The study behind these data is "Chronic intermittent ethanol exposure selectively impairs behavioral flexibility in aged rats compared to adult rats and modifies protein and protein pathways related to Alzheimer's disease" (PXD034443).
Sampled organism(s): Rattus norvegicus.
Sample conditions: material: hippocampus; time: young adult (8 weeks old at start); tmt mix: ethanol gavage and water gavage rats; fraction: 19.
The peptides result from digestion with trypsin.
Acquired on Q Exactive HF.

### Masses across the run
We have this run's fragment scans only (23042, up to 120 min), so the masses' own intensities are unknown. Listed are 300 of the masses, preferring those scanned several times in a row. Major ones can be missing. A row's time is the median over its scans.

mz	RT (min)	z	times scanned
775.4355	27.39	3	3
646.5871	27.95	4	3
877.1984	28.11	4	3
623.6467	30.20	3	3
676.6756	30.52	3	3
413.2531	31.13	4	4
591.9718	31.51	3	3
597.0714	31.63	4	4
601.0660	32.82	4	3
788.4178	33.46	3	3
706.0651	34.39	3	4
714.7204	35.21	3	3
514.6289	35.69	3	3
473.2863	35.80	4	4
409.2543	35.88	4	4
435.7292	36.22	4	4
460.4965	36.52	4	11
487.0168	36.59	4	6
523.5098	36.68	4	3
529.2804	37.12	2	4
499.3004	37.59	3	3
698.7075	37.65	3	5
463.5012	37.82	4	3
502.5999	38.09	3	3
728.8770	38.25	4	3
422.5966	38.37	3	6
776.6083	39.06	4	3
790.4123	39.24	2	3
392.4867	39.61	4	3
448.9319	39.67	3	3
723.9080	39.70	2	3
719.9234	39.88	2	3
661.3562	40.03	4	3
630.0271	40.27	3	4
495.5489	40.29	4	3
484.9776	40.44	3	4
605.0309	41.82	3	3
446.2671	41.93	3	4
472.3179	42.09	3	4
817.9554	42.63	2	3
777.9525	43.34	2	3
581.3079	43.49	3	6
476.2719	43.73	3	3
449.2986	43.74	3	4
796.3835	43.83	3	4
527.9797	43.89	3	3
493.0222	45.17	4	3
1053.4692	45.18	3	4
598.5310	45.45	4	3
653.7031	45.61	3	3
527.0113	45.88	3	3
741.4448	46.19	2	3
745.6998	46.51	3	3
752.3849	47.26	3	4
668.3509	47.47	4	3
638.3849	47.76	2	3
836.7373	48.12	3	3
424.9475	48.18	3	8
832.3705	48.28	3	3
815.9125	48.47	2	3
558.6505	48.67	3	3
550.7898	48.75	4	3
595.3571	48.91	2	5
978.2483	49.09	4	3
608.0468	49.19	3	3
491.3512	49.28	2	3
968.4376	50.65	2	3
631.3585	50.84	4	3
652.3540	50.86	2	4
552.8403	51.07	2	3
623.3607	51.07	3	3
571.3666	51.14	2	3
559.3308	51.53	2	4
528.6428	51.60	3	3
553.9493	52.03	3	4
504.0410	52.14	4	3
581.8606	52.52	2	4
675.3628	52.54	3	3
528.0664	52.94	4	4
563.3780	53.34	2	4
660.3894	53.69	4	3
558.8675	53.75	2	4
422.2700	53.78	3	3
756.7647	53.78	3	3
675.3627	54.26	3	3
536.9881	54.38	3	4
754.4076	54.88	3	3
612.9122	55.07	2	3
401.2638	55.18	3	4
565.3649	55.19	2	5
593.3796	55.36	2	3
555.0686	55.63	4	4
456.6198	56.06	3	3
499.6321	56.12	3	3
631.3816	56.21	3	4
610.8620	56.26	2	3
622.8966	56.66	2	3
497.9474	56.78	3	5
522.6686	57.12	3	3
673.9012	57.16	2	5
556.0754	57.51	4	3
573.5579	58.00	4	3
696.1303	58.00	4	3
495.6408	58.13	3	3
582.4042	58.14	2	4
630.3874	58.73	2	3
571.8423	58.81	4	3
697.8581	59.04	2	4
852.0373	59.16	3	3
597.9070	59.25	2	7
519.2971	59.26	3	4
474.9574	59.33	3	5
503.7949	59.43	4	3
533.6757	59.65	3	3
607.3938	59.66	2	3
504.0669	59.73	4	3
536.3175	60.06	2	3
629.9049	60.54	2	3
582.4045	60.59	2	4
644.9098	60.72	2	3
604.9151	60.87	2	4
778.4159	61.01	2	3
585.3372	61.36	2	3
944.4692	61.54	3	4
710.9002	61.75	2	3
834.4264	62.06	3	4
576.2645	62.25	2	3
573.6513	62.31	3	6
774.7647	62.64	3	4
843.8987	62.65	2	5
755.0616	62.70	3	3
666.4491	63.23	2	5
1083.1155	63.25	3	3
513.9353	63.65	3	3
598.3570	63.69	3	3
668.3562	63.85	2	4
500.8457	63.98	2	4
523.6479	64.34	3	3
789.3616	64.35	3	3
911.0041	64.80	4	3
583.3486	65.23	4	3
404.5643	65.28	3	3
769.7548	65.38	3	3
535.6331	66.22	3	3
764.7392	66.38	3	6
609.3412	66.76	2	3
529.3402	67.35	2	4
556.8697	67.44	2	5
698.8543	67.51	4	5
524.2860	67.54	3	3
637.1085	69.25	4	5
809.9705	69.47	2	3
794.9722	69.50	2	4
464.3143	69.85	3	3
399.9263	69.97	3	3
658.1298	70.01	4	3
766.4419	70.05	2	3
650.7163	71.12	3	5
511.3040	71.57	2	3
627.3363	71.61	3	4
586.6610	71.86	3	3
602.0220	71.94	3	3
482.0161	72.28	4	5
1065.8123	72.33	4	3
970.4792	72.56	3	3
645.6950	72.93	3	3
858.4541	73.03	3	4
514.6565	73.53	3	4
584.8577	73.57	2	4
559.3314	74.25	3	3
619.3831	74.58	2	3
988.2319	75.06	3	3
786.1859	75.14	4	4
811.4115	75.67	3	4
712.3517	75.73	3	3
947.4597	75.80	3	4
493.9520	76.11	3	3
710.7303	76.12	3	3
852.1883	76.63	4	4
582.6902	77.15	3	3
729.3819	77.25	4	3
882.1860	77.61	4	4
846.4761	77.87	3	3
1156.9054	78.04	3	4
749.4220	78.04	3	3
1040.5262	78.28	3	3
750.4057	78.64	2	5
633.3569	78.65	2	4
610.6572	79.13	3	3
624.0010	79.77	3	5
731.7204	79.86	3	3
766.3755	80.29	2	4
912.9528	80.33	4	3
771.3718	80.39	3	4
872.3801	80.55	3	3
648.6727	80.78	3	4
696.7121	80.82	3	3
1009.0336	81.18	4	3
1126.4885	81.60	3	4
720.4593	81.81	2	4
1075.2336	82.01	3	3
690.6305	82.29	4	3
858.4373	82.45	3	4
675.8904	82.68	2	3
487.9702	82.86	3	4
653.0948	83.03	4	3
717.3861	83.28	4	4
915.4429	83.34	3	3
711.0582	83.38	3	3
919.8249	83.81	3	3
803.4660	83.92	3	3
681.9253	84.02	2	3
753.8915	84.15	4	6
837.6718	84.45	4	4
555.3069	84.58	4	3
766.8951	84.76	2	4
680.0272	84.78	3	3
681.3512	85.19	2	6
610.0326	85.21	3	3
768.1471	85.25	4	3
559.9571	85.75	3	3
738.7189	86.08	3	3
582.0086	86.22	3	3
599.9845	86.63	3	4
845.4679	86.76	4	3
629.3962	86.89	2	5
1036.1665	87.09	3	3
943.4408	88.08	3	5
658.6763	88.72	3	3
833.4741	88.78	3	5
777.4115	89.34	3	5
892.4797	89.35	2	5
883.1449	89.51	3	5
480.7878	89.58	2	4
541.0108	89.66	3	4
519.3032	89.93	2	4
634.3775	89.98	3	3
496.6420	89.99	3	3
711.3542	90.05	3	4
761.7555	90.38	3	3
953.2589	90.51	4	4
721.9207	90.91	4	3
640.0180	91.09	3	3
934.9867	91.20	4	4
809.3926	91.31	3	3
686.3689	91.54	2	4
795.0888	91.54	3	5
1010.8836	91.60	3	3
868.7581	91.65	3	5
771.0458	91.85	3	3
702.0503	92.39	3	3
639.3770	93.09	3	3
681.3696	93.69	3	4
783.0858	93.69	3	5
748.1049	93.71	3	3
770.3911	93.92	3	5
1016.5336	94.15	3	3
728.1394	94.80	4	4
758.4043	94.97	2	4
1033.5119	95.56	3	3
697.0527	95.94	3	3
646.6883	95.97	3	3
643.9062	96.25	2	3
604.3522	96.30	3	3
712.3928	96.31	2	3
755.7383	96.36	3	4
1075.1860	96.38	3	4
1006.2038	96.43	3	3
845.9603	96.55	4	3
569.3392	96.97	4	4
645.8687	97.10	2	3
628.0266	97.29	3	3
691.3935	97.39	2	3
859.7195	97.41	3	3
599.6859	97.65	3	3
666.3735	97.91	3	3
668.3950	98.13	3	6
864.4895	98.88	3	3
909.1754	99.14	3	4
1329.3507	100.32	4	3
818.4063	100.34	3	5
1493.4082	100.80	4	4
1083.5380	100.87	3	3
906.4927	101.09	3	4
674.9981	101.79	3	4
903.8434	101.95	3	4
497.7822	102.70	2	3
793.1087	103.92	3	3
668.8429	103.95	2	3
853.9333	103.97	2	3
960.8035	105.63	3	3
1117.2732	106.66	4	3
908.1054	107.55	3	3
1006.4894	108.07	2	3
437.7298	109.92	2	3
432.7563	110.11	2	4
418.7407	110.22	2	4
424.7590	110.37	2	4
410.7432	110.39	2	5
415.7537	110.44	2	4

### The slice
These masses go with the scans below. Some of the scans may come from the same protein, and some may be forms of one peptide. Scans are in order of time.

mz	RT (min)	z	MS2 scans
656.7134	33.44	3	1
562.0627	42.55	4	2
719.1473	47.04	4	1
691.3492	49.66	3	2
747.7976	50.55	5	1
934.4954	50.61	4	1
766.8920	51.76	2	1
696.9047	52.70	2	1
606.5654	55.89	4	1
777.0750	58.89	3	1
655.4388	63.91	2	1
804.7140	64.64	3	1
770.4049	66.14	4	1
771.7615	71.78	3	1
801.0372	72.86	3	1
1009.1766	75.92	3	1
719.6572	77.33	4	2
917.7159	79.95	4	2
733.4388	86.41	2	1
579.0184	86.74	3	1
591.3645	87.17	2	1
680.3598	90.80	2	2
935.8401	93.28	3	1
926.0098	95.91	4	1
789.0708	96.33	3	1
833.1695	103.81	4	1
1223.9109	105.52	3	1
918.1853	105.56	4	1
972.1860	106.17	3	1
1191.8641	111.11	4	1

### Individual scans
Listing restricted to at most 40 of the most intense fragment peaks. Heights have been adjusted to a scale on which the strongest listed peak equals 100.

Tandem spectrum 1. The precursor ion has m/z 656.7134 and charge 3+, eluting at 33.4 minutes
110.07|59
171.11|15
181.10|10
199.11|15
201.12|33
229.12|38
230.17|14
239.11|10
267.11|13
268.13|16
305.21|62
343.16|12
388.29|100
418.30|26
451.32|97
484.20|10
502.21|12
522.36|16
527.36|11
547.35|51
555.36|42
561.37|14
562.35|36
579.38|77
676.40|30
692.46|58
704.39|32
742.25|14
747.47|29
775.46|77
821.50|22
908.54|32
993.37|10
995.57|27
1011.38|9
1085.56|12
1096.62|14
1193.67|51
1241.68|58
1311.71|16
Sequence: VENK(+304.21)PTSSELQK(+304.21)
Estimated probability: 0.99
Protein: Peptidylglycine alpha-amidating monooxygenase (Pam, P14925)
Annotation:
171.11: int(PT-CO)
181.10: int(PT-H2O)
199.11: int(PT)
201.12: a2
229.12: b2
305.21: whole tag
343.16: b3
451.32: y1
502.21: int(PTSSE)
547.35: int(NK(+304.21))
561.37: y2-H2O
562.35: y2-NH3
579.38: y2
676.40: int(ENK(+304.21))
692.46: y3
747.47: a4
775.46: b4
821.50: y4
908.54: y5
995.57: y6
1096.62: y7
1193.67: y8

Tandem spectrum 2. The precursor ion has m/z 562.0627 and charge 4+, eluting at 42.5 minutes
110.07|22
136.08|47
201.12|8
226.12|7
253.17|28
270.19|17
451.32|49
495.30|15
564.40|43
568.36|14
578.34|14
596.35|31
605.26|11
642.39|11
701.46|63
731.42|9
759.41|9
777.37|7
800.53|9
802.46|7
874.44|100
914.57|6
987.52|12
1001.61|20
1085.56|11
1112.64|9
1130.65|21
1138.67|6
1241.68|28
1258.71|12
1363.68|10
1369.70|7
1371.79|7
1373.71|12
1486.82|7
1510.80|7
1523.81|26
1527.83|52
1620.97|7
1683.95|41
Sequence: LRPQTYDLQESNVHLK(+304.21)
Estimated probability: 0.99
Protein: Septin-8 (Septin8, B0BNF1)
Annotation:
110.07: imm(H)
136.08: imm(Y)
226.12: int(PQ)
253.17: b2-NH3
270.19: b2
451.32: y1
495.30: b4
564.40: y2
568.36: a5
578.34: b5-H2O
596.35: b5
605.26: int(PQTYD)
701.46: y3
731.42: a6
759.41: b6
800.53: y4
874.44: b7
914.57: y5
987.52: b8
1001.61: y6
1112.64: y7-H2O
1130.65: y7
1241.68: y8-NH3
1258.71: y8
1371.79: y9
1486.82: y10

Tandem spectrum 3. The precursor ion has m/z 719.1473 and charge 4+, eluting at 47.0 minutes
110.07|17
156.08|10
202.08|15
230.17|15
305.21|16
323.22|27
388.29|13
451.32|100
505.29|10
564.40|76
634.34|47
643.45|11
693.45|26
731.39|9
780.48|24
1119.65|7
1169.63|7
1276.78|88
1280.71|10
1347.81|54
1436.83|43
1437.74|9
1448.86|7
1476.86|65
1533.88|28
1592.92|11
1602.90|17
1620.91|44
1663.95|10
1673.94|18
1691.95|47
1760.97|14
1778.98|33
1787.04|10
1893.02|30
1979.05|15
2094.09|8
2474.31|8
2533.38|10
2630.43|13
Sequence: (+304.21)-AEEPLK(+304.21)AEGSASNSNSELK(+304.21)
Estimated probability: 0.99
Protein: Lysine-specific demethylase (Kdm3b, A0A8I5ZXX2)
Annotation:
202.08: int(SN)
305.21: whole tag
451.32: y1
505.29: b2
564.40: y2
634.34: b3
643.45: int(PLK(+304.21))
693.45: y3
731.39: b4
780.48: y4
1276.78: b6
1347.81: b7
1448.86: a8
1476.86: b8
1533.88: b9
1592.92: a10
1602.90: b10-H2O
1620.91: b10
1663.95: a11
1673.94: b11-H2O
1691.95: b11
1760.97: b12-H2O
1778.98: b12
1893.02: b13
2094.09: b15

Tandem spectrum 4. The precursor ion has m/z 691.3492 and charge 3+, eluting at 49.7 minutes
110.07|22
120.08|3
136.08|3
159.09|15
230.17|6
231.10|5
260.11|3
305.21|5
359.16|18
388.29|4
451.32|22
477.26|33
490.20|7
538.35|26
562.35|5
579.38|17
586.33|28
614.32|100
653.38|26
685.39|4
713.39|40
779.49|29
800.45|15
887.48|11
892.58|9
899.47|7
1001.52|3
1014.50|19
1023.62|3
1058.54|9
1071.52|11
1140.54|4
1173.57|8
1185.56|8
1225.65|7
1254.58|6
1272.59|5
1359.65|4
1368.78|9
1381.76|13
Sequence: (+304.21)-GDHVWDGNSFDSK(+304.21)
Estimated probability: 0.99
Protein: Peptidylglycine alpha-amidating monooxygenase (Pam, P14925)
Annotation:
110.07: imm(H)
120.08: imm(F)
159.09: imm(W)
305.21: whole tag
451.32: y1
477.26: b2
538.35: y2
586.33: a3
614.32: b3
653.38: y3
685.39: a4
713.39: b4
800.45: y4
887.48: y5
899.47: b5
1001.52: y6
1014.50: b6
1058.54: y7
1071.52: b7
1173.57: y8
1185.56: b8
1254.58: b9-H2O
1272.59: b9
1359.65: y9

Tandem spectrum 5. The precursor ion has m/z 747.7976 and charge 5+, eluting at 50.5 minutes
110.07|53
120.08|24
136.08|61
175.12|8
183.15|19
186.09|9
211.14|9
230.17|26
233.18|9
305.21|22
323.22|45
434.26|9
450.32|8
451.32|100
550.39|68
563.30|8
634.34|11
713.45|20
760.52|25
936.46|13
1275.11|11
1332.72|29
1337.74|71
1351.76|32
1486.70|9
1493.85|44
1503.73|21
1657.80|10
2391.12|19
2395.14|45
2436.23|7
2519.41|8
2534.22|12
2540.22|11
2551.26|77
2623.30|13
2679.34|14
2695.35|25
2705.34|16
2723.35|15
Sequence: (+304.21)-EEASSQLPGAERPGRPASSPQDATIGQYVK(+304.21)
Estimated probability: 0.90
Protein: KN motif and ankyrin repeat domains 4 (Kank4, D4A6X3)
Annotation:
136.08: imm(Y)
305.21: whole tag
434.26: b1
451.32: y1
550.39: y2
563.30: b2
634.34: b3
713.45: y3
936.46: b6
2623.30: b23

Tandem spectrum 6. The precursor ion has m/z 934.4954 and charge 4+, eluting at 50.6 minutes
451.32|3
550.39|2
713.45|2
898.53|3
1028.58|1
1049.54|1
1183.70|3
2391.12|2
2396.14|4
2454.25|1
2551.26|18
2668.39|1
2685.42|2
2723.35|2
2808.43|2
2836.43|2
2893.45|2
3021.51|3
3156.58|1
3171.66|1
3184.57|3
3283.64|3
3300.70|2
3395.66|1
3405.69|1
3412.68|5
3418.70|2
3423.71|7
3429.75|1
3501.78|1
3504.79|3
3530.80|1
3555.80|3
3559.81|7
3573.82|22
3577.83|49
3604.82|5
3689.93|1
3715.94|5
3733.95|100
Same neutral mass as scan 5, at another charge and at about the same time. Shared peaks include that scan's y1, y2 and y3.
Sequence: (+304.21)-EEASSQLPGAERPGRPASSPQDATIGQYVK(+304.21)
Estimated probability: 0.60
Close rivals: something else (0.40)
Protein: KN motif and ankyrin repeat domains 4 (Kank4, D4A6X3), if the peptide is right
Annotation:
451.32: y1
550.39: y2
713.45: y3
898.53: y5
1049.54: b7
1183.70: y8
2668.39: y23-H2O

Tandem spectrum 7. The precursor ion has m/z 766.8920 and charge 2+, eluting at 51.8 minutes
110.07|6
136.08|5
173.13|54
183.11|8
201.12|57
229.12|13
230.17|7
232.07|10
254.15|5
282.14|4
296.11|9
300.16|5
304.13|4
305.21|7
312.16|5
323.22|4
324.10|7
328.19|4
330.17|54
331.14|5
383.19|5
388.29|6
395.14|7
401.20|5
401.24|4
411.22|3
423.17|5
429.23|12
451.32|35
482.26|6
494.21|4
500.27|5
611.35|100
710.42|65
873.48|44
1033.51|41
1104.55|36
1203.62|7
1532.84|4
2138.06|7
Sequence: TVEVAC(+57.02)YVC(+57.02)K(+304.21)
Estimated probability: 0.99
Protein: mitogen-activated protein kinase kinase (Map2k4, A0ABK0L269)
Annotation:
136.08: imm(Y)
173.13: a2
183.11: b2-H2O
201.12: b2
229.12: int(VE)
232.07: int(AC(+57.02))
282.14: int(EVA-H2O)
296.11: int(C(+57.02)Y-CO)
300.16: int(EVA)
305.21: whole tag
312.16: b3-H2O
324.10: int(C(+57.02)Y)
328.19: int(VEV)
330.17: b3
331.14: int(VAC(+57.02))
395.14: int(AC(+57.02)Y)
401.24: a4
411.22: b4-H2O
423.17: int(C(+57.02)YV)
429.23: b4
451.32: y1
482.26: b5-H2O
494.21: int(VAC(+57.02)Y)
500.27: b5
611.35: y2
710.42: y3
873.48: y4
1033.51: y5
1104.55: y6
1203.62: y7

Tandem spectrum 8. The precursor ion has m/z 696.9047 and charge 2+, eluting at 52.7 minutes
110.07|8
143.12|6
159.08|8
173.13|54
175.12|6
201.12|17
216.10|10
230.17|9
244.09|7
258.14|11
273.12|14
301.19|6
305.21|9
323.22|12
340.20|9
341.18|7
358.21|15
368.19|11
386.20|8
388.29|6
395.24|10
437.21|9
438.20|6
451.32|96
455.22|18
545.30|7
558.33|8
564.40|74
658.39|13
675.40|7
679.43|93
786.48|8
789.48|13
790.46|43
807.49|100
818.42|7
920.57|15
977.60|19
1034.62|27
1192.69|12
Sequence: SIGTGGIQDLK(+304.21)
Estimated probability: 0.99
Protein: Exocyst complex component 5 (Exoc5, P97878)
Annotation:
159.08: int(GT)
173.13: a2
201.12: b2
216.10: int(GTG)
244.09: int(QD)
258.14: b3
273.12: int(GTGG)
305.21: whole tag
341.18: b4-H2O
451.32: y1
455.22: b6-H2O
564.40: y2
679.43: y3
789.48: y4-H2O
790.46: y4-NH3
807.49: y4
920.57: y5
977.60: y6
1034.62: y7
1192.69: y9

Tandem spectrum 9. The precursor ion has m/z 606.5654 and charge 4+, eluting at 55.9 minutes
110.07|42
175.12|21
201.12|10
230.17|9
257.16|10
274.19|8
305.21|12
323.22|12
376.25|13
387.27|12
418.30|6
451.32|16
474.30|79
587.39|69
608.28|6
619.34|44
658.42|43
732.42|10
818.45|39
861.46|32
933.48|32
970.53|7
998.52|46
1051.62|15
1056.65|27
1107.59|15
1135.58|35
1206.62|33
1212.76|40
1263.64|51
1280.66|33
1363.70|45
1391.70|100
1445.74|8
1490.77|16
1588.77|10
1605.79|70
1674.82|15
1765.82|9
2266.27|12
Sequence: (+304.21)-AQDIEHHAGQVDC(+57.02)ALSLVR
Estimated probability: 0.99
Protein: NBAS subunit of NRZ tethering complex (Nbas, F1M0U5)
Annotation:
110.07: imm(H)
175.12: y1
201.12: int(LS)
257.16: y2-NH3
274.19: y2
305.21: whole tag
376.25: b1
387.27: y3
474.30: y4
587.39: y5
619.34: b3
658.42: y6
732.42: b4
818.45: y7
861.46: b5
933.48: y8
970.53: a6
998.52: b6
1107.59: a7
1135.58: b7
1206.62: b8
1263.64: b9
1363.70: a10
1391.70: b10
1490.77: b11
1588.77: b12-NH3
1605.79: b12
1674.82: y15-NH3
1765.82: b13

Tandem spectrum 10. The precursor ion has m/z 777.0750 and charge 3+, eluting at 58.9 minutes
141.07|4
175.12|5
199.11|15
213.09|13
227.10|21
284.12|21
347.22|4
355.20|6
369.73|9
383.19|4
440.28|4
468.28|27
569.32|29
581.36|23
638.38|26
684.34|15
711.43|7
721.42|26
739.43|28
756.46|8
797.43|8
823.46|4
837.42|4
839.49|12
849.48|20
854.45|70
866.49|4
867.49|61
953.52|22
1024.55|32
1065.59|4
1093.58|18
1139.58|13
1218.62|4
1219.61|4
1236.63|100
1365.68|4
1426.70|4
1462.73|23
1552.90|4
Sequence: (+304.21)-YLGTQPEPDAVGLDSGHIR
Estimated probability: 0.99
Protein: Thiosulfate sulfurtransferase (Tst, P24329)
Annotation:
175.12: y1
199.11: int(PE-CO)
213.09: int(PD)
227.10: int(PE)
284.12: int(PDA)
383.19: int(PDAV)
440.28: a1
468.28: b1
569.32: y5
581.36: b2
638.38: b3
684.34: y6
711.43: a4
721.42: b4-H2O
739.43: b4
797.43: y7
837.42: y8-NH3
839.49: a5
849.48: b5-H2O
854.45: y8
867.49: b5
953.52: y9
1024.55: y10
1065.59: a7
1093.58: b7
1139.58: y11
1218.62: y12-H2O
1219.61: y12-NH3
1236.63: y12
1365.68: y13
1462.73: y14

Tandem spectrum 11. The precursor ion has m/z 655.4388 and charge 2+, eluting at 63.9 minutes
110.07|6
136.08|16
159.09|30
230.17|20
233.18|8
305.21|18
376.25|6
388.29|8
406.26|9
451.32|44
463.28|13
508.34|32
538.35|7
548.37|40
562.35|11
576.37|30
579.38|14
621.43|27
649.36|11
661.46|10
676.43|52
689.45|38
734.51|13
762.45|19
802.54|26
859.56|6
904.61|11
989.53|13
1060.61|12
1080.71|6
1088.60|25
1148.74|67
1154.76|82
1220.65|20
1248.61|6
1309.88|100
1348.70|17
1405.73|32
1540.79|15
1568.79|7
Sequence: (+304.21)-TGLIIGK(+304.21)
Estimated probability: 0.99
Protein: Far upstream element-binding protein 1 (Fubp1, Q32PX7)
Annotation:
305.21: whole tag
406.26: b1
451.32: y1
463.28: b2
508.34: y2
548.37: a3
576.37: b3
621.43: y3
661.46: a4
689.45: b4
734.51: y4
802.54: b5
859.56: b6
904.61: y6
1309.88: p

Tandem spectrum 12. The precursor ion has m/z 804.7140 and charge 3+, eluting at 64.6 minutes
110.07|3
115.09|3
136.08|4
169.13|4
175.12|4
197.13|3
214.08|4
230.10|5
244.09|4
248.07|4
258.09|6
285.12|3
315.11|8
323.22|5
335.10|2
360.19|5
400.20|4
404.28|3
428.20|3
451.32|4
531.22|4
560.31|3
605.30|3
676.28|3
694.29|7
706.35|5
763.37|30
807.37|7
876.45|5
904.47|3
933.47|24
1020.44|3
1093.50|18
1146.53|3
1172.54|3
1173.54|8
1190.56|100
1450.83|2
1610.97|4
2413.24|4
Sequence: SC(+57.02)SPVYLSGSAIPC(+57.02)GIGTNTSQR
Estimated probability: 0.99
Protein: Cilia- and flagella-associated protein 418 (Cfap418, Q6AY71)
Annotation:
136.08: imm(Y)
169.13: int(PV-CO)
175.12: y1
197.13: int(PV)
230.10: int(PC(+57.02)-CO)
248.07: b2
258.09: int(PC(+57.02))
315.11: int(PC(+57.02)G)
335.10: b3
360.19: int(PVY)
428.20: int(IPC(+57.02)G)
531.22: b5
560.31: int(PVYLS)
605.30: y5
676.28: b6-H2O
694.29: b6
706.35: y6
763.37: y7
807.37: b7
876.45: y8
933.47: y9
1020.44: b10-H2O
1093.50: y10
1172.54: y11-H2O
1173.54: y11-NH3
1190.56: y11

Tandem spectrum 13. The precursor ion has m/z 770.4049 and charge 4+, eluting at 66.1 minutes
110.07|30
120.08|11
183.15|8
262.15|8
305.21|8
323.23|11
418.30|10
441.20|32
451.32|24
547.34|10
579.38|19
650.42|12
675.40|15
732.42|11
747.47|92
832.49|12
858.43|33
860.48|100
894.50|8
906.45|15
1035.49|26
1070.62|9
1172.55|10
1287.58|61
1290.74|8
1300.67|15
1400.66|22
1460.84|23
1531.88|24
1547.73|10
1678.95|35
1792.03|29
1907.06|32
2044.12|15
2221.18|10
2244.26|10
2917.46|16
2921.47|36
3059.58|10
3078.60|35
Sequence: (+304.21)-AEGGTGEEHDLFAGLK(+304.21)PLEQESR
Estimated probability: 0.90
Protein: Zinc finger, SWIM-type containing 8 (Zswim8, A0A8I6B124)
Annotation:
110.07: imm(H)
120.08: imm(F)
262.15: y2
305.21: whole tag
858.43: y7
906.45: b7
1035.49: b8
1172.55: b9
1287.58: b10
1290.74: y8
1400.66: b11
1460.84: y10
1531.88: y11
1547.73: b12
1678.95: y12
1792.03: y13
1907.06: y14
2044.12: y15
2221.18: b16
3078.60: p
Probably co-isolated: (+304.21)-LEQGQPIDDLM(+15.99)PAQK(+304.21)/3 at m/z 769.76, with y1 451.32, b2 547.34, y2 579.38, y3 650.42, b3 675.40, b4 732.42, y4 747.47, b5 860.48, y5 894.50, b7 1070.62, b9 1300.67

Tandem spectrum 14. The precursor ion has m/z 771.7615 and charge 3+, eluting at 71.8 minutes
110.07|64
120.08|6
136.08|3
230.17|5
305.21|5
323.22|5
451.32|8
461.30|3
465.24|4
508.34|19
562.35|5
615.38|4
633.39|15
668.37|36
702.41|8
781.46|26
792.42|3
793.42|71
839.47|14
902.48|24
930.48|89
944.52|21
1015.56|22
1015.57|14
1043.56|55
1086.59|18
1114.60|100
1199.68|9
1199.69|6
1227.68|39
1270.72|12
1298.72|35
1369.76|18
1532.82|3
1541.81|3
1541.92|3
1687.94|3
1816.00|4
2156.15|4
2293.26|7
Sequence: (+304.21)-GVTAC(+57.02)HIALAAYLC(+57.02)GK(+304.21)
Estimated probability: 0.99
Protein: Thiosulfate sulfurtransferase (Tst, P24329)
Annotation:
110.07: imm(H)
136.08: imm(Y)
305.21: whole tag
451.32: y1
461.30: b2
508.34: y2
562.35: b3
615.38: b4-H2O
633.39: b4
668.37: y3
781.46: y4
793.42: b5
902.48: a6
930.48: b6
944.52: y5
1015.56: y6
1015.57: a7
1043.56: b7
1086.59: y7
1114.60: b8
1199.68: y8
1199.69: a9
1227.68: b9
1270.72: y9
1298.72: b10
1369.76: b11
1532.82: b12

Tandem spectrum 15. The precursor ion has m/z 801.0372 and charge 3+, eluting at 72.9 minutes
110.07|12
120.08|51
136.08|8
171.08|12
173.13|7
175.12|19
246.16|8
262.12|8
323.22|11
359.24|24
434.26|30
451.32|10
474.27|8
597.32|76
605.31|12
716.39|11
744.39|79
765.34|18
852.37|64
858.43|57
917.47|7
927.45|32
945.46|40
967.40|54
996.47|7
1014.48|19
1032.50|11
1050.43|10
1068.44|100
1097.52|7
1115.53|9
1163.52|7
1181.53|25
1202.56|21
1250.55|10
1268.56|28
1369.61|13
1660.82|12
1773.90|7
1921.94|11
Sequence: (+304.21)-EYFNSSTSLTDSC(+57.02)MDLAR
Estimated probability: 0.99
Protein: NBAS subunit of NRZ tethering complex (Nbas, F1M0U5)
Annotation:
120.08: imm(F)
136.08: imm(Y)
175.12: y1
246.16: y2
262.12: int(FN)
359.24: y3
434.26: b1
474.27: y4
597.32: b2
605.31: y5
716.39: a3
744.39: b3
765.34: y6
852.37: y7
858.43: b4
917.47: a5
927.45: b5-H2O
945.46: b5
967.40: y8
1014.48: b6-H2O
1032.50: b6
1050.43: y9-H2O
1068.44: y9
1115.53: b7-H2O
1163.52: y10-H2O
1181.53: y10
1202.56: b8-H2O
1250.55: y11-H2O
1268.56: y11
1369.61: y12

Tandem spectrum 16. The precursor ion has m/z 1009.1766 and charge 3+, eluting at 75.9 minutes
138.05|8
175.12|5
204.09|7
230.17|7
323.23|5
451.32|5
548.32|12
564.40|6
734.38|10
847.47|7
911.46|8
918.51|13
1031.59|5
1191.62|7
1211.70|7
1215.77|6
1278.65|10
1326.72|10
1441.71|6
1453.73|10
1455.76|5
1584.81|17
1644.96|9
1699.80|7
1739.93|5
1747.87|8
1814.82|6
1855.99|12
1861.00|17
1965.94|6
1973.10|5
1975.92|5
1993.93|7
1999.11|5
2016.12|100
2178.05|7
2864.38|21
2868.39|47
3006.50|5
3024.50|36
Sequence: (+304.21)-VK(+304.21)EMDDEEYSC(+57.02)IALGEPLYR
Estimated probability: 0.99
Protein: PRKCA-binding protein (Pick1, Q9EP80)
Annotation:
175.12: y1
548.32: y4
734.38: y6
847.47: y7
918.51: y8
1031.59: y9
1191.62: y10
1211.70: b5
1278.65: y11
1326.72: b6
1441.71: y12
1455.76: b7
1584.81: b8
1699.80: y14
1747.87: b9
1814.82: y15

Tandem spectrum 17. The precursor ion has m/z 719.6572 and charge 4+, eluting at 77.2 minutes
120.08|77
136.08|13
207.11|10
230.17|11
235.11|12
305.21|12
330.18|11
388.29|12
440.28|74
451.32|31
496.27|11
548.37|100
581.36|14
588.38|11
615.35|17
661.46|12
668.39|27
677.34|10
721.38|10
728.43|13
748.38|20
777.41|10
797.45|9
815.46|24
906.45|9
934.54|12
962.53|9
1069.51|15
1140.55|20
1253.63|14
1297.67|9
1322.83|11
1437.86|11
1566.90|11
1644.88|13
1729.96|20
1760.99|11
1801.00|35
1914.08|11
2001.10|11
Sequence: (+304.21)-FSLYFLAYEDK(+304.21)NDIPK(+304.21)
Estimated probability: 0.99
Protein: Lactoylglutathione lyase (Glo1, Q6P7Q4)
Annotation:
120.08: imm(F)
136.08: imm(Y)
207.11: int(AY-CO)
235.11: int(AY)
305.21: whole tag
451.32: y1
548.37: y2
661.46: y3
777.41: int(DK(+304.21)ND)
797.45: b4-H2O
815.46: b4
934.54: a5
962.53: b5
1322.83: y6
1437.86: y7
1566.90: y8
1729.96: y9
1801.00: y10
1914.08: y11

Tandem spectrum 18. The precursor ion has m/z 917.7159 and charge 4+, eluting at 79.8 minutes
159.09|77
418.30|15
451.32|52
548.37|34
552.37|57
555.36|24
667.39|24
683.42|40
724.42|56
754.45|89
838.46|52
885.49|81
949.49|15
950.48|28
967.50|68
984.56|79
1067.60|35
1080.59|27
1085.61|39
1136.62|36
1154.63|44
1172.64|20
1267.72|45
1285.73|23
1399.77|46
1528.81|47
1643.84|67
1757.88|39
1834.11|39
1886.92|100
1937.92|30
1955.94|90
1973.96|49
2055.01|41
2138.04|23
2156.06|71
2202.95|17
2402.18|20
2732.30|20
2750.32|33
Sequence: (+304.21)-IHQAMVTSLNEDNESVTVEWIENGDTK(+304.21)
Estimated probability: 0.99
Protein: Kinesin-like protein KIF2A (Kif2a, Q9WV63)
Annotation:
159.09: imm(W)
418.30: b1
451.32: y1
552.37: y2
555.36: b2
667.39: y3
683.42: b3
724.42: y4
754.45: b4
838.46: y5
885.49: b5
949.49: y6-H2O
950.48: y6-NH3
967.50: y6
984.56: b6
1067.60: b7-H2O
1080.59: y7
1085.61: b7
1154.63: b8-H2O
1172.64: b8
1267.72: b9-H2O
1285.73: b9
1399.77: b10
1528.81: b11
1643.84: b12
1757.88: b13
1886.92: b14
1955.94: b15-H2O
1973.96: b15
2055.01: b16-H2O
2156.06: b17-H2O
2402.18: b19

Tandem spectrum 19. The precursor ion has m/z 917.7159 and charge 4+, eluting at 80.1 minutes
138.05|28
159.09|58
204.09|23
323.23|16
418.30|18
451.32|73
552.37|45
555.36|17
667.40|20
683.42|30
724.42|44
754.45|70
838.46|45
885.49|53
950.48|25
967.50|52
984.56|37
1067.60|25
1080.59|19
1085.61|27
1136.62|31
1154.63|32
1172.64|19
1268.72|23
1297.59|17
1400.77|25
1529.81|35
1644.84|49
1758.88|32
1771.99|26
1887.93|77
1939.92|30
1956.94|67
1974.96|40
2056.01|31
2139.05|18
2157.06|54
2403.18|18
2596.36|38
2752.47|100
Same precursor as scan 18 and at about the same time. Shared peaks include that scan's b8, y1, y2, y3, y4, y5, y6 and y7.
Sequence: (+304.21)-IHQAMVTSLNEDNESVTVEWIENGDTK(+304.21)
Estimated probability: 0.99
Protein: Kinesin-like protein KIF2A (Kif2a, Q9WV63)
Annotation:
159.09: imm(W)
418.30: b1
451.32: y1
552.37: y2
555.36: b2
667.40: y3
683.42: b3
724.42: y4
754.45: b4
838.46: y5
885.49: b5
950.48: y6-NH3
967.50: y6
984.56: b6
1067.60: b7-H2O
1080.59: y7
1085.61: b7
1154.63: b8-H2O
1172.64: b8
1956.94: b15-NH3
2056.01: b16-NH3
2157.06: b17-NH3

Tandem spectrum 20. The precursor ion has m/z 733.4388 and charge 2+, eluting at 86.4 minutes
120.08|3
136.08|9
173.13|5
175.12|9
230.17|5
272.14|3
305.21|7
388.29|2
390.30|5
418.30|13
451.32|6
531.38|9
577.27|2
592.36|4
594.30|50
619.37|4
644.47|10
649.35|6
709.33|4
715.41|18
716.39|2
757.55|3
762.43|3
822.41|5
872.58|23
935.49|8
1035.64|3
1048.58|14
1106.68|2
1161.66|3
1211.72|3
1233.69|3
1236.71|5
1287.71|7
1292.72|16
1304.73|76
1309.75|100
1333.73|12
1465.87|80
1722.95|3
Sequence: (+304.21)-LLLLDYAANR
Estimated probability: 0.99
Protein: Plexin-A1 (Plxna1, A0A8I6AGW9)
Annotation:
136.08: imm(Y)
175.12: y1
272.14: y2-NH3
305.21: whole tag
390.30: a1
418.30: b1
531.38: b2
577.27: y5-NH3
594.30: y5
644.47: b3
709.33: y6
757.55: b4
822.41: y7
872.58: b5
935.49: y8
1035.64: b6
1048.58: y9
1106.68: b7
1465.87: p

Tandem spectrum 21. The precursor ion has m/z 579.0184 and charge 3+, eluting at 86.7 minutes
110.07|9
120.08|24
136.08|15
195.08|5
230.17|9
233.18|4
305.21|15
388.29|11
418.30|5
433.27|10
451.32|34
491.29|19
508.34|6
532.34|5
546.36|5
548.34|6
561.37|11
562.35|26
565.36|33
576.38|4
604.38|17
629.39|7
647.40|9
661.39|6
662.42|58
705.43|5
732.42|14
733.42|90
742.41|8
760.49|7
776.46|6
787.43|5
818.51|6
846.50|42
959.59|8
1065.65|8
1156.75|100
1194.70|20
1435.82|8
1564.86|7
Sequence: (+304.21)-WIEILNPNK(+304.21)
Estimated probability: 0.99
Protein: Lactoylglutathione lyase (Glo1, Q6P7Q4)
Annotation:
305.21: whole tag
451.32: y1
491.29: b1
548.34: y2-NH3
565.36: y2
576.38: a2
604.38: b2
662.42: y3
705.43: a3
733.42: b3
776.46: y4
818.51: a4
846.50: b4
959.59: b5

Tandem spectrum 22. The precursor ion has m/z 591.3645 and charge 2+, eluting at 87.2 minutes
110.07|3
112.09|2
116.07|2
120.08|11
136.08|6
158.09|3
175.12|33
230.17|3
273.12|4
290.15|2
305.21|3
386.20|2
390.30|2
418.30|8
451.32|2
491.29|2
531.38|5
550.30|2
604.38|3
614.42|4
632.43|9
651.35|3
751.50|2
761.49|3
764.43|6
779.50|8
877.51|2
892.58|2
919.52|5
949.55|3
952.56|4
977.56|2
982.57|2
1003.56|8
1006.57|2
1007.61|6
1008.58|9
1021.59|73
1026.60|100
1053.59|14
Sequence: (+304.21)-LLTFLDR
Estimated probability: 0.99
Protein: NBAS subunit of NRZ tethering complex (Nbas, F1M0U5)
Annotation:
112.09: imm(R-NH3)
120.08: imm(F)
158.09: y1-NH3
175.12: y1
273.12: y2-NH3
290.15: y2
305.21: whole tag
386.20: y3-NH3
390.30: a1
418.30: b1
531.38: b2
550.30: y4
614.42: b3-H2O
632.43: b3
651.35: y5
751.50: a4
761.49: b4-H2O
764.43: y6
779.50: b4
892.58: b5
1007.61: b6

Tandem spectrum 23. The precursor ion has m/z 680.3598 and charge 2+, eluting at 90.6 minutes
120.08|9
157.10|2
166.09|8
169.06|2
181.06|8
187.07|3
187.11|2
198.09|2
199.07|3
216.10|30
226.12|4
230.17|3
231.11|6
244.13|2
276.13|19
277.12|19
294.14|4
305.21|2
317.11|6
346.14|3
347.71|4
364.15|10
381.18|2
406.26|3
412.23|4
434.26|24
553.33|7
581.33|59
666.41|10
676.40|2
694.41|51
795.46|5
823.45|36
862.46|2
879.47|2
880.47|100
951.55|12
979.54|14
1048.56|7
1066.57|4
Sequence: (+304.21)-EFIEGVSQF
Estimated probability: 0.99
Protein: Calcineurin subunit B type 1 (Ppp3r1, P63100)
Annotation:
120.08: imm(F)
157.10: int(GV)
166.09: y1
169.06: int(EG-H2O)
187.07: int(EG)
187.11: int(VS)
198.09: int(SQ-H2O)
216.10: int(SQ)
226.12: int(GVS-H2O)
244.13: int(GVS)
276.13: y2-H2O
277.12: y2-NH3
294.14: y2
305.21: whole tag
364.15: y3-NH3
381.18: y3
406.26: a1
434.26: b1
553.33: a2
581.33: b2
666.41: a3
676.40: b3-H2O
694.41: b3
795.46: a4
823.45: b4
862.46: b5-H2O
880.47: b5
951.55: a6
979.54: b6
1048.56: b7-H2O
1066.57: b7

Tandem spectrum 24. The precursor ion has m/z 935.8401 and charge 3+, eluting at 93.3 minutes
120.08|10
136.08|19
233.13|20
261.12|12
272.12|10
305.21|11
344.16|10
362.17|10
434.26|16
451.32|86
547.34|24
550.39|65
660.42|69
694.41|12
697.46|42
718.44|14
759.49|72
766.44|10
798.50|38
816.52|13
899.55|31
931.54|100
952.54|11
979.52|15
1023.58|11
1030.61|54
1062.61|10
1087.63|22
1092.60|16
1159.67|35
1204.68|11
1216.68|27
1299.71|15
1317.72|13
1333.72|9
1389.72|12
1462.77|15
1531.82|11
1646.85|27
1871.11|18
Sequence: (+304.21)-EILVGDVGQ(+0.98)TVDDPYTTFVK(+304.21)
Estimated probability: 0.99
Protein: Cofilin-1 (Cfl1, P45592)
Annotation:
120.08: imm(F)
136.08: imm(Y)
233.13: int(PY-CO)
261.12: int(PY)
272.12: int(VGD)
305.21: whole tag
344.16: int(PYT-H2O)
362.17: int(PYT)
434.26: b1
451.32: y1
547.34: b2
550.39: y2
660.42: b3
697.46: y3
759.49: b4
798.50: y4
816.52: b5
899.55: y5
931.54: b6
1030.61: b7
1062.61: y6
1087.63: b8
1159.67: y7
1216.68: b9
1299.71: b10-H2O
1317.72: b10
1389.72: y9
1531.82: b12
1646.85: b13

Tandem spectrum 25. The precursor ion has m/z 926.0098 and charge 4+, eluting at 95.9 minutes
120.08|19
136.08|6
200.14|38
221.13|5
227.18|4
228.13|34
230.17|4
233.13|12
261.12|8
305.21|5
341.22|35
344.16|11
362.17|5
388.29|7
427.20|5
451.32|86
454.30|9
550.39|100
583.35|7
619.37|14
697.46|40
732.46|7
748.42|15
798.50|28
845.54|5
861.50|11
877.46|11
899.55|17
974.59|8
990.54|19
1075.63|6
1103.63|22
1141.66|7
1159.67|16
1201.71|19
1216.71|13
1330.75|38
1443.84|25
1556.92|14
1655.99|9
Against scan 24, the neutral mass is about 895.51 Da heavier. Shared peaks include that scan's y1, y2, y3, y4, y5 and y7.
Sequence: NIILEEGK(+304.21)EILVGDVGQTVDDPYTTFVK(+304.21)
Estimated probability: 0.99
Protein: Cofilin-1 (Cfl1, P45592)
Annotation:
120.08: imm(F)
136.08: imm(Y)
200.14: a2
227.18: int(II)
228.13: b2
233.13: int(PY-CO)
261.12: int(PY)
305.21: whole tag
341.22: b3
344.16: int(PYT-H2O)
362.17: int(PYT)
451.32: y1
454.30: b4
550.39: y2
583.35: b5
619.37: int(EGK(+304.21))
697.46: y3
732.46: int(GK(+304.21)EI)
748.42: int(EEGK(+304.21))
798.50: y4
899.55: y5
1141.66: y7-H2O
1159.67: y7
1201.71: b8
1330.75: b9
1443.84: b10
1556.92: b11
1655.99: b12

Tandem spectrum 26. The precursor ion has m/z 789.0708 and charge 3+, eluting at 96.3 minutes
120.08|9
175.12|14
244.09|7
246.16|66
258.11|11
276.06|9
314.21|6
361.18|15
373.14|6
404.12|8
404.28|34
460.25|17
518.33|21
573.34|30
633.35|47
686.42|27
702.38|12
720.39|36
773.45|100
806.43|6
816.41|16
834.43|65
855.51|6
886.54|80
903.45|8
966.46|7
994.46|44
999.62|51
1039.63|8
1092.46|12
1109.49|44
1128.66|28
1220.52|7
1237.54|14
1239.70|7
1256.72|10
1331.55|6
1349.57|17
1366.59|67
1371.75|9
Sequence: (+304.21)-VNDSNC(+57.02)DQELLSLLVDAR
Estimated probability: 0.99
Protein: NBAS subunit of NRZ tethering complex (Nbas, F1M0U5)
Annotation:
175.12: y1
244.09: int(DQ)
246.16: y2
258.11: int(QE)
276.06: int(C(+57.02)D)
314.21: int(LLS)
361.18: y3
373.14: int(DQE)
404.12: int(C(+57.02)DQ)
404.28: b1
460.25: y4
518.33: b2
573.34: y5
633.35: b3
686.42: y6
702.38: b4-H2O
720.39: b4
773.45: y7
806.43: a5
816.41: b5-H2O
834.43: b5
886.54: y8
966.46: a6
994.46: b6
999.62: y9
1092.46: b7-NH3
1109.49: b7
1128.66: y10
1220.52: b8-NH3
1237.54: b8
1239.70: y11-NH3
1256.72: y11
1349.57: b9-NH3
1366.59: b9
1371.75: y12

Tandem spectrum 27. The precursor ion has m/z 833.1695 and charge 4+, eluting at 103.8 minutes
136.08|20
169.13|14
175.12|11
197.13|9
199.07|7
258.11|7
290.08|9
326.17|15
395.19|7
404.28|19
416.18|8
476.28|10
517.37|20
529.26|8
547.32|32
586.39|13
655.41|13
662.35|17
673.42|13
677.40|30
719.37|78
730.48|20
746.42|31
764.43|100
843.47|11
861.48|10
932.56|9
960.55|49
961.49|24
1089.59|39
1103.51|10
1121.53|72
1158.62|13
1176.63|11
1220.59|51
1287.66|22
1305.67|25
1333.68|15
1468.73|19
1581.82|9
Sequence: (+304.21)-VLC(+57.02)SPVESEYISAEQIVC(+57.02)EIGDASTLR
Estimated probability: 0.99
Protein: Plexin-A1 (Plxna1, A0A8I6AGW9)
Annotation:
136.08: imm(Y)
169.13: int(PV-CO)
175.12: y1
197.13: int(PV)
258.11: int(EQ)
290.08: int(C(+57.02)E)
326.17: int(PVE)
404.28: b1
416.18: int(SAEQ)
476.28: y4
517.37: b2
547.32: y5
662.35: y6
677.40: b3
719.37: y7
746.42: b4-H2O
764.43: b4
843.47: b5-H2O
861.48: b5
932.56: a6
960.55: b6
961.49: y9
1089.59: b7
1103.51: y10-H2O
1121.53: y10
1158.62: b8-H2O
1176.63: b8
1220.59: y11
1287.66: b9-H2O
1305.67: b9
1333.68: y12
1468.73: b10
1581.82: b11

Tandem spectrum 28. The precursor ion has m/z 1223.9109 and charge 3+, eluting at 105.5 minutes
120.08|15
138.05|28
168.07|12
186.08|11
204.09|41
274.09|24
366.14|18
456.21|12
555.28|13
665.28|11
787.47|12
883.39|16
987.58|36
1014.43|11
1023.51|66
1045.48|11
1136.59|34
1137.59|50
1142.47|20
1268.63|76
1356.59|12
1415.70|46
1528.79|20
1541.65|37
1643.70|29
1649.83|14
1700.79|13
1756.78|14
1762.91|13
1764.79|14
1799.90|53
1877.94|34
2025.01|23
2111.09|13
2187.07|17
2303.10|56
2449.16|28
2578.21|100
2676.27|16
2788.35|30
Sequence: (+304.21)-FAQENELMFLETSALTGENVEEAFMQC(+57.02)AR
Estimated probability: 0.60
Close rivals: something else (0.40)
Protein: Ras-related protein Rab-4A (Rab4a, P05714), if the peptide is right
Annotation:
120.08: imm(F)
665.28: y5
883.39: y7
1023.51: b6
1136.59: b7
2187.07: b17

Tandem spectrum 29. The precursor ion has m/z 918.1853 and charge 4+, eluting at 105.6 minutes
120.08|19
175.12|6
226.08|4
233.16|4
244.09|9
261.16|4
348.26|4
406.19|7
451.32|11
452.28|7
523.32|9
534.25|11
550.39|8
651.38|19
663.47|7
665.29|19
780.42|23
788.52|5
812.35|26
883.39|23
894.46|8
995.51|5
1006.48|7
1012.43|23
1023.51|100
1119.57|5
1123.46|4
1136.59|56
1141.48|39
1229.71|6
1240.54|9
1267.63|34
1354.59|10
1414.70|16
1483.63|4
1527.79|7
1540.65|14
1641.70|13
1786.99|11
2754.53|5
Sequence: (+304.21)-FAQENELMFLETSALTGENVEEAFMQC(+57.02)AR
Estimated probability: 0.99
Protein: Ras-related protein Rab-4A (Rab4a, P05714)
Annotation:
120.08: imm(F)
175.12: y1
226.08: int(EN-H2O)
233.16: int(FL-CO)
244.09: int(EN)
261.16: int(FL)
406.19: y3
452.28: b1
523.32: b2
534.25: y4
651.38: b3
665.29: y5
780.42: b4
812.35: y6
883.39: y7
894.46: b5
995.51: a6
1006.48: b6-NH3
1012.43: y8
1023.51: b6
1119.57: b7-NH3
1123.46: y9-H2O
1136.59: b7
1141.48: y9
1240.54: y10
1267.63: b8
1354.59: y11
1414.70: b9
1483.63: y12
1527.79: b10
1540.65: y13
1641.70: y14

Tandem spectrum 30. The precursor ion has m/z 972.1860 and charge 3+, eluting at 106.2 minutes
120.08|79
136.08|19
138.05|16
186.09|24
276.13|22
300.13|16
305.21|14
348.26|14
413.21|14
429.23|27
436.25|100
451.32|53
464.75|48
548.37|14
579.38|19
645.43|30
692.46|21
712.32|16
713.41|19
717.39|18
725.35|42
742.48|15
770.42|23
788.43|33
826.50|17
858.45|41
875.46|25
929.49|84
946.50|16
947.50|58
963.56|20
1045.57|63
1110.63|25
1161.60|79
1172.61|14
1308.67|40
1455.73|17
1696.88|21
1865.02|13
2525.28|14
Sequence: NANLYFLDVVQQANTIFHLFDK(+304.21)
Estimated probability: 0.90
Protein: Exocyst complex component 5 (Exoc5, P97878)
Annotation:
120.08: imm(F)
136.08: imm(Y)
186.09: b2
300.13: b3
305.21: whole tag
413.21: b4
451.32: y1
713.41: y3
826.50: y4
963.56: y5
1110.63: y6
1865.02: y13

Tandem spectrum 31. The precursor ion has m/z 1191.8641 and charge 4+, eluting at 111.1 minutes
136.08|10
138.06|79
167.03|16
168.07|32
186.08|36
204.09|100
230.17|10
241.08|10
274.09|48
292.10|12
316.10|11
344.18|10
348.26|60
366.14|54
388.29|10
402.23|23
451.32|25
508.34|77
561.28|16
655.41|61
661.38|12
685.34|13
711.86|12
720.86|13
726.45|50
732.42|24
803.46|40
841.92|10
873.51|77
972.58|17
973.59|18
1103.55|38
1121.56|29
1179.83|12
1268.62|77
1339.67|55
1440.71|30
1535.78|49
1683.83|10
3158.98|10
Sequence: (+304.21)-VQEAAC(+57.02)SAFATLEEEAC(+57.02)TELVPYLSYILDTLVFAFGK(+304.21)
Estimated probability: 0.90
Protein: Transportin 2 (Tnpo2, D3ZER6)
Annotation:
136.08: imm(Y)
344.18: int(TLE)
451.32: y1
508.34: y2
655.41: y3
661.38: b3
726.45: y4
732.42: b4
803.46: b5
873.51: y5
972.58: y6
973.59: y6 iso1
1103.55: b8-H2O
1121.56: b8
1268.62: b9
1339.67: b10
1440.71: b11
1535.78: b12-H2O

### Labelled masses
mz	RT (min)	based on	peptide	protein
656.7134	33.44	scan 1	VENK(+304.21)PTSSELQK(+304.21)	Pam
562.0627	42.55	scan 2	LRPQTYDLQESNVHLK(+304.21)	Septin8
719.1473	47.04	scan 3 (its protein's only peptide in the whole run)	(+304.21)-AEEPLK(+304.21)AEGSASNSNSELK(+304.21)	Kdm3b (rests on one peptide)
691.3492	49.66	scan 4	(+304.21)-GDHVWDGNSFDSK(+304.21)	Pam
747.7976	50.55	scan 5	(+304.21)-EEASSQLPGAERPGRPASSPQDATIGQYVK(+304.21)	Kank4
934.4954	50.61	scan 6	(+304.21)-EEASSQLPGAERPGRPASSPQDATIGQYVK(+304.21) (uncertain)	Kank4, if the peptide is right
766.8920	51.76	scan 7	TVEVAC(+57.02)YVC(+57.02)K(+304.21)	Map2k4
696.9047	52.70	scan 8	SIGTGGIQDLK(+304.21)	Exoc5
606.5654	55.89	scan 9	(+304.21)-AQDIEHHAGQVDC(+57.02)ALSLVR	Nbas
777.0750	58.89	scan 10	(+304.21)-YLGTQPEPDAVGLDSGHIR	Tst
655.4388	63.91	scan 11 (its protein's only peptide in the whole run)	(+304.21)-TGLIIGK(+304.21)	Fubp1 (rests on one peptide)
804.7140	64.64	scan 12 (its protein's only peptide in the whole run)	SC(+57.02)SPVYLSGSAIPC(+57.02)GIGTNTSQR	Cfap418 (rests on one peptide)
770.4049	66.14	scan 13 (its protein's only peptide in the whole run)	(+304.21)-AEGGTGEEHDLFAGLK(+304.21)PLEQESR	Zswim8 (rests on one peptide)
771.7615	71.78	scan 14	(+304.21)-GVTAC(+57.02)HIALAAYLC(+57.02)GK(+304.21)	Tst
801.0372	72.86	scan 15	(+304.21)-EYFNSSTSLTDSC(+57.02)MDLAR	Nbas
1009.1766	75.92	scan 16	(+304.21)-VK(+304.21)EMDDEEYSC(+57.02)IALGEPLYR	Pick1
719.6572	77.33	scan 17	(+304.21)-FSLYFLAYEDK(+304.21)NDIPK(+304.21)	Glo1
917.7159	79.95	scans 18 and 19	(+304.21)-IHQAMVTSLNEDNESVTVEWIENGDTK(+304.21)	Kif2a
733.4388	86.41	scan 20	(+304.21)-LLLLDYAANR	Plxna1
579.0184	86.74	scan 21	(+304.21)-WIEILNPNK(+304.21)	Glo1
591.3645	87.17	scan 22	(+304.21)-LLTFLDR	Nbas
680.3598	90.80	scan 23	(+304.21)-EFIEGVSQF	Ppp3r1
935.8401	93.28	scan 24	(+304.21)-EILVGDVGQ(+0.98)TVDDPYTTFVK(+304.21)	Cfl1
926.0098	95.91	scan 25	NIILEEGK(+304.21)EILVGDVGQTVDDPYTTFVK(+304.21)	Cfl1
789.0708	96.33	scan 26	(+304.21)-VNDSNC(+57.02)DQELLSLLVDAR	Nbas
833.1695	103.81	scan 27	(+304.21)-VLC(+57.02)SPVESEYISAEQIVC(+57.02)EIGDASTLR	Plxna1
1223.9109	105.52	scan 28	(+304.21)-FAQENELMFLETSALTGENVEEAFMQC(+57.02)AR (uncertain)	Rab4a, if the peptide is right
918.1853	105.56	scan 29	(+304.21)-FAQENELMFLETSALTGENVEEAFMQC(+57.02)AR	Rab4a
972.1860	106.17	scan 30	NANLYFLDVVQQANTIFHLFDK(+304.21)	Exoc5
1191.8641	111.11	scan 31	(+304.21)-VQEAAC(+57.02)SAFATLEEEAC(+57.02)TELVPYLSYILDTLVFAFGK(+304.21)	Tnpo2

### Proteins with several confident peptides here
- Scans 1 and 4: 2 peptides of Peptidylglycine alpha-amidating monooxygenase (Pam, P14925). These scans cover residues 534-546 and 841-852 of its 976 residues.
- Scans 8 and 30: 2 peptides of Exocyst complex component 5 (Exoc5, P97878). These scans cover residues 378-388 and 477-498 of its 708 residues.
- Scans 9, 15, 22 and 26: 4 peptides of NBAS subunit of NRZ tethering complex (Nbas, F1M0U5). These scans cover residues 722-728, 884-902, 1214-1231 and 2303-2320 of its 2393 residues.
- Scans 10 and 14: 2 peptides of Thiosulfate sulfurtransferase (Tst, P24329). These scans cover residues 188-206 and 251-266 of its 297 residues.
- Scans 17 and 21: 2 peptides of Lactoylglutathione lyase (Glo1, Q6P7Q4). These scans cover residues 68-83 and 171-179 of its 184 residues.
- Scans 20 and 27: 2 peptides of Plexin-A1 (Plxna1, A0A8I6AGW9). These scans cover residues 216-225 and 1004-1030 of its 1995 residues.
- Scans 24 and 25: 2 peptides of Cofilin-1 (Cfl1, P45592). These scans cover residues 46-73 of its 166 residues.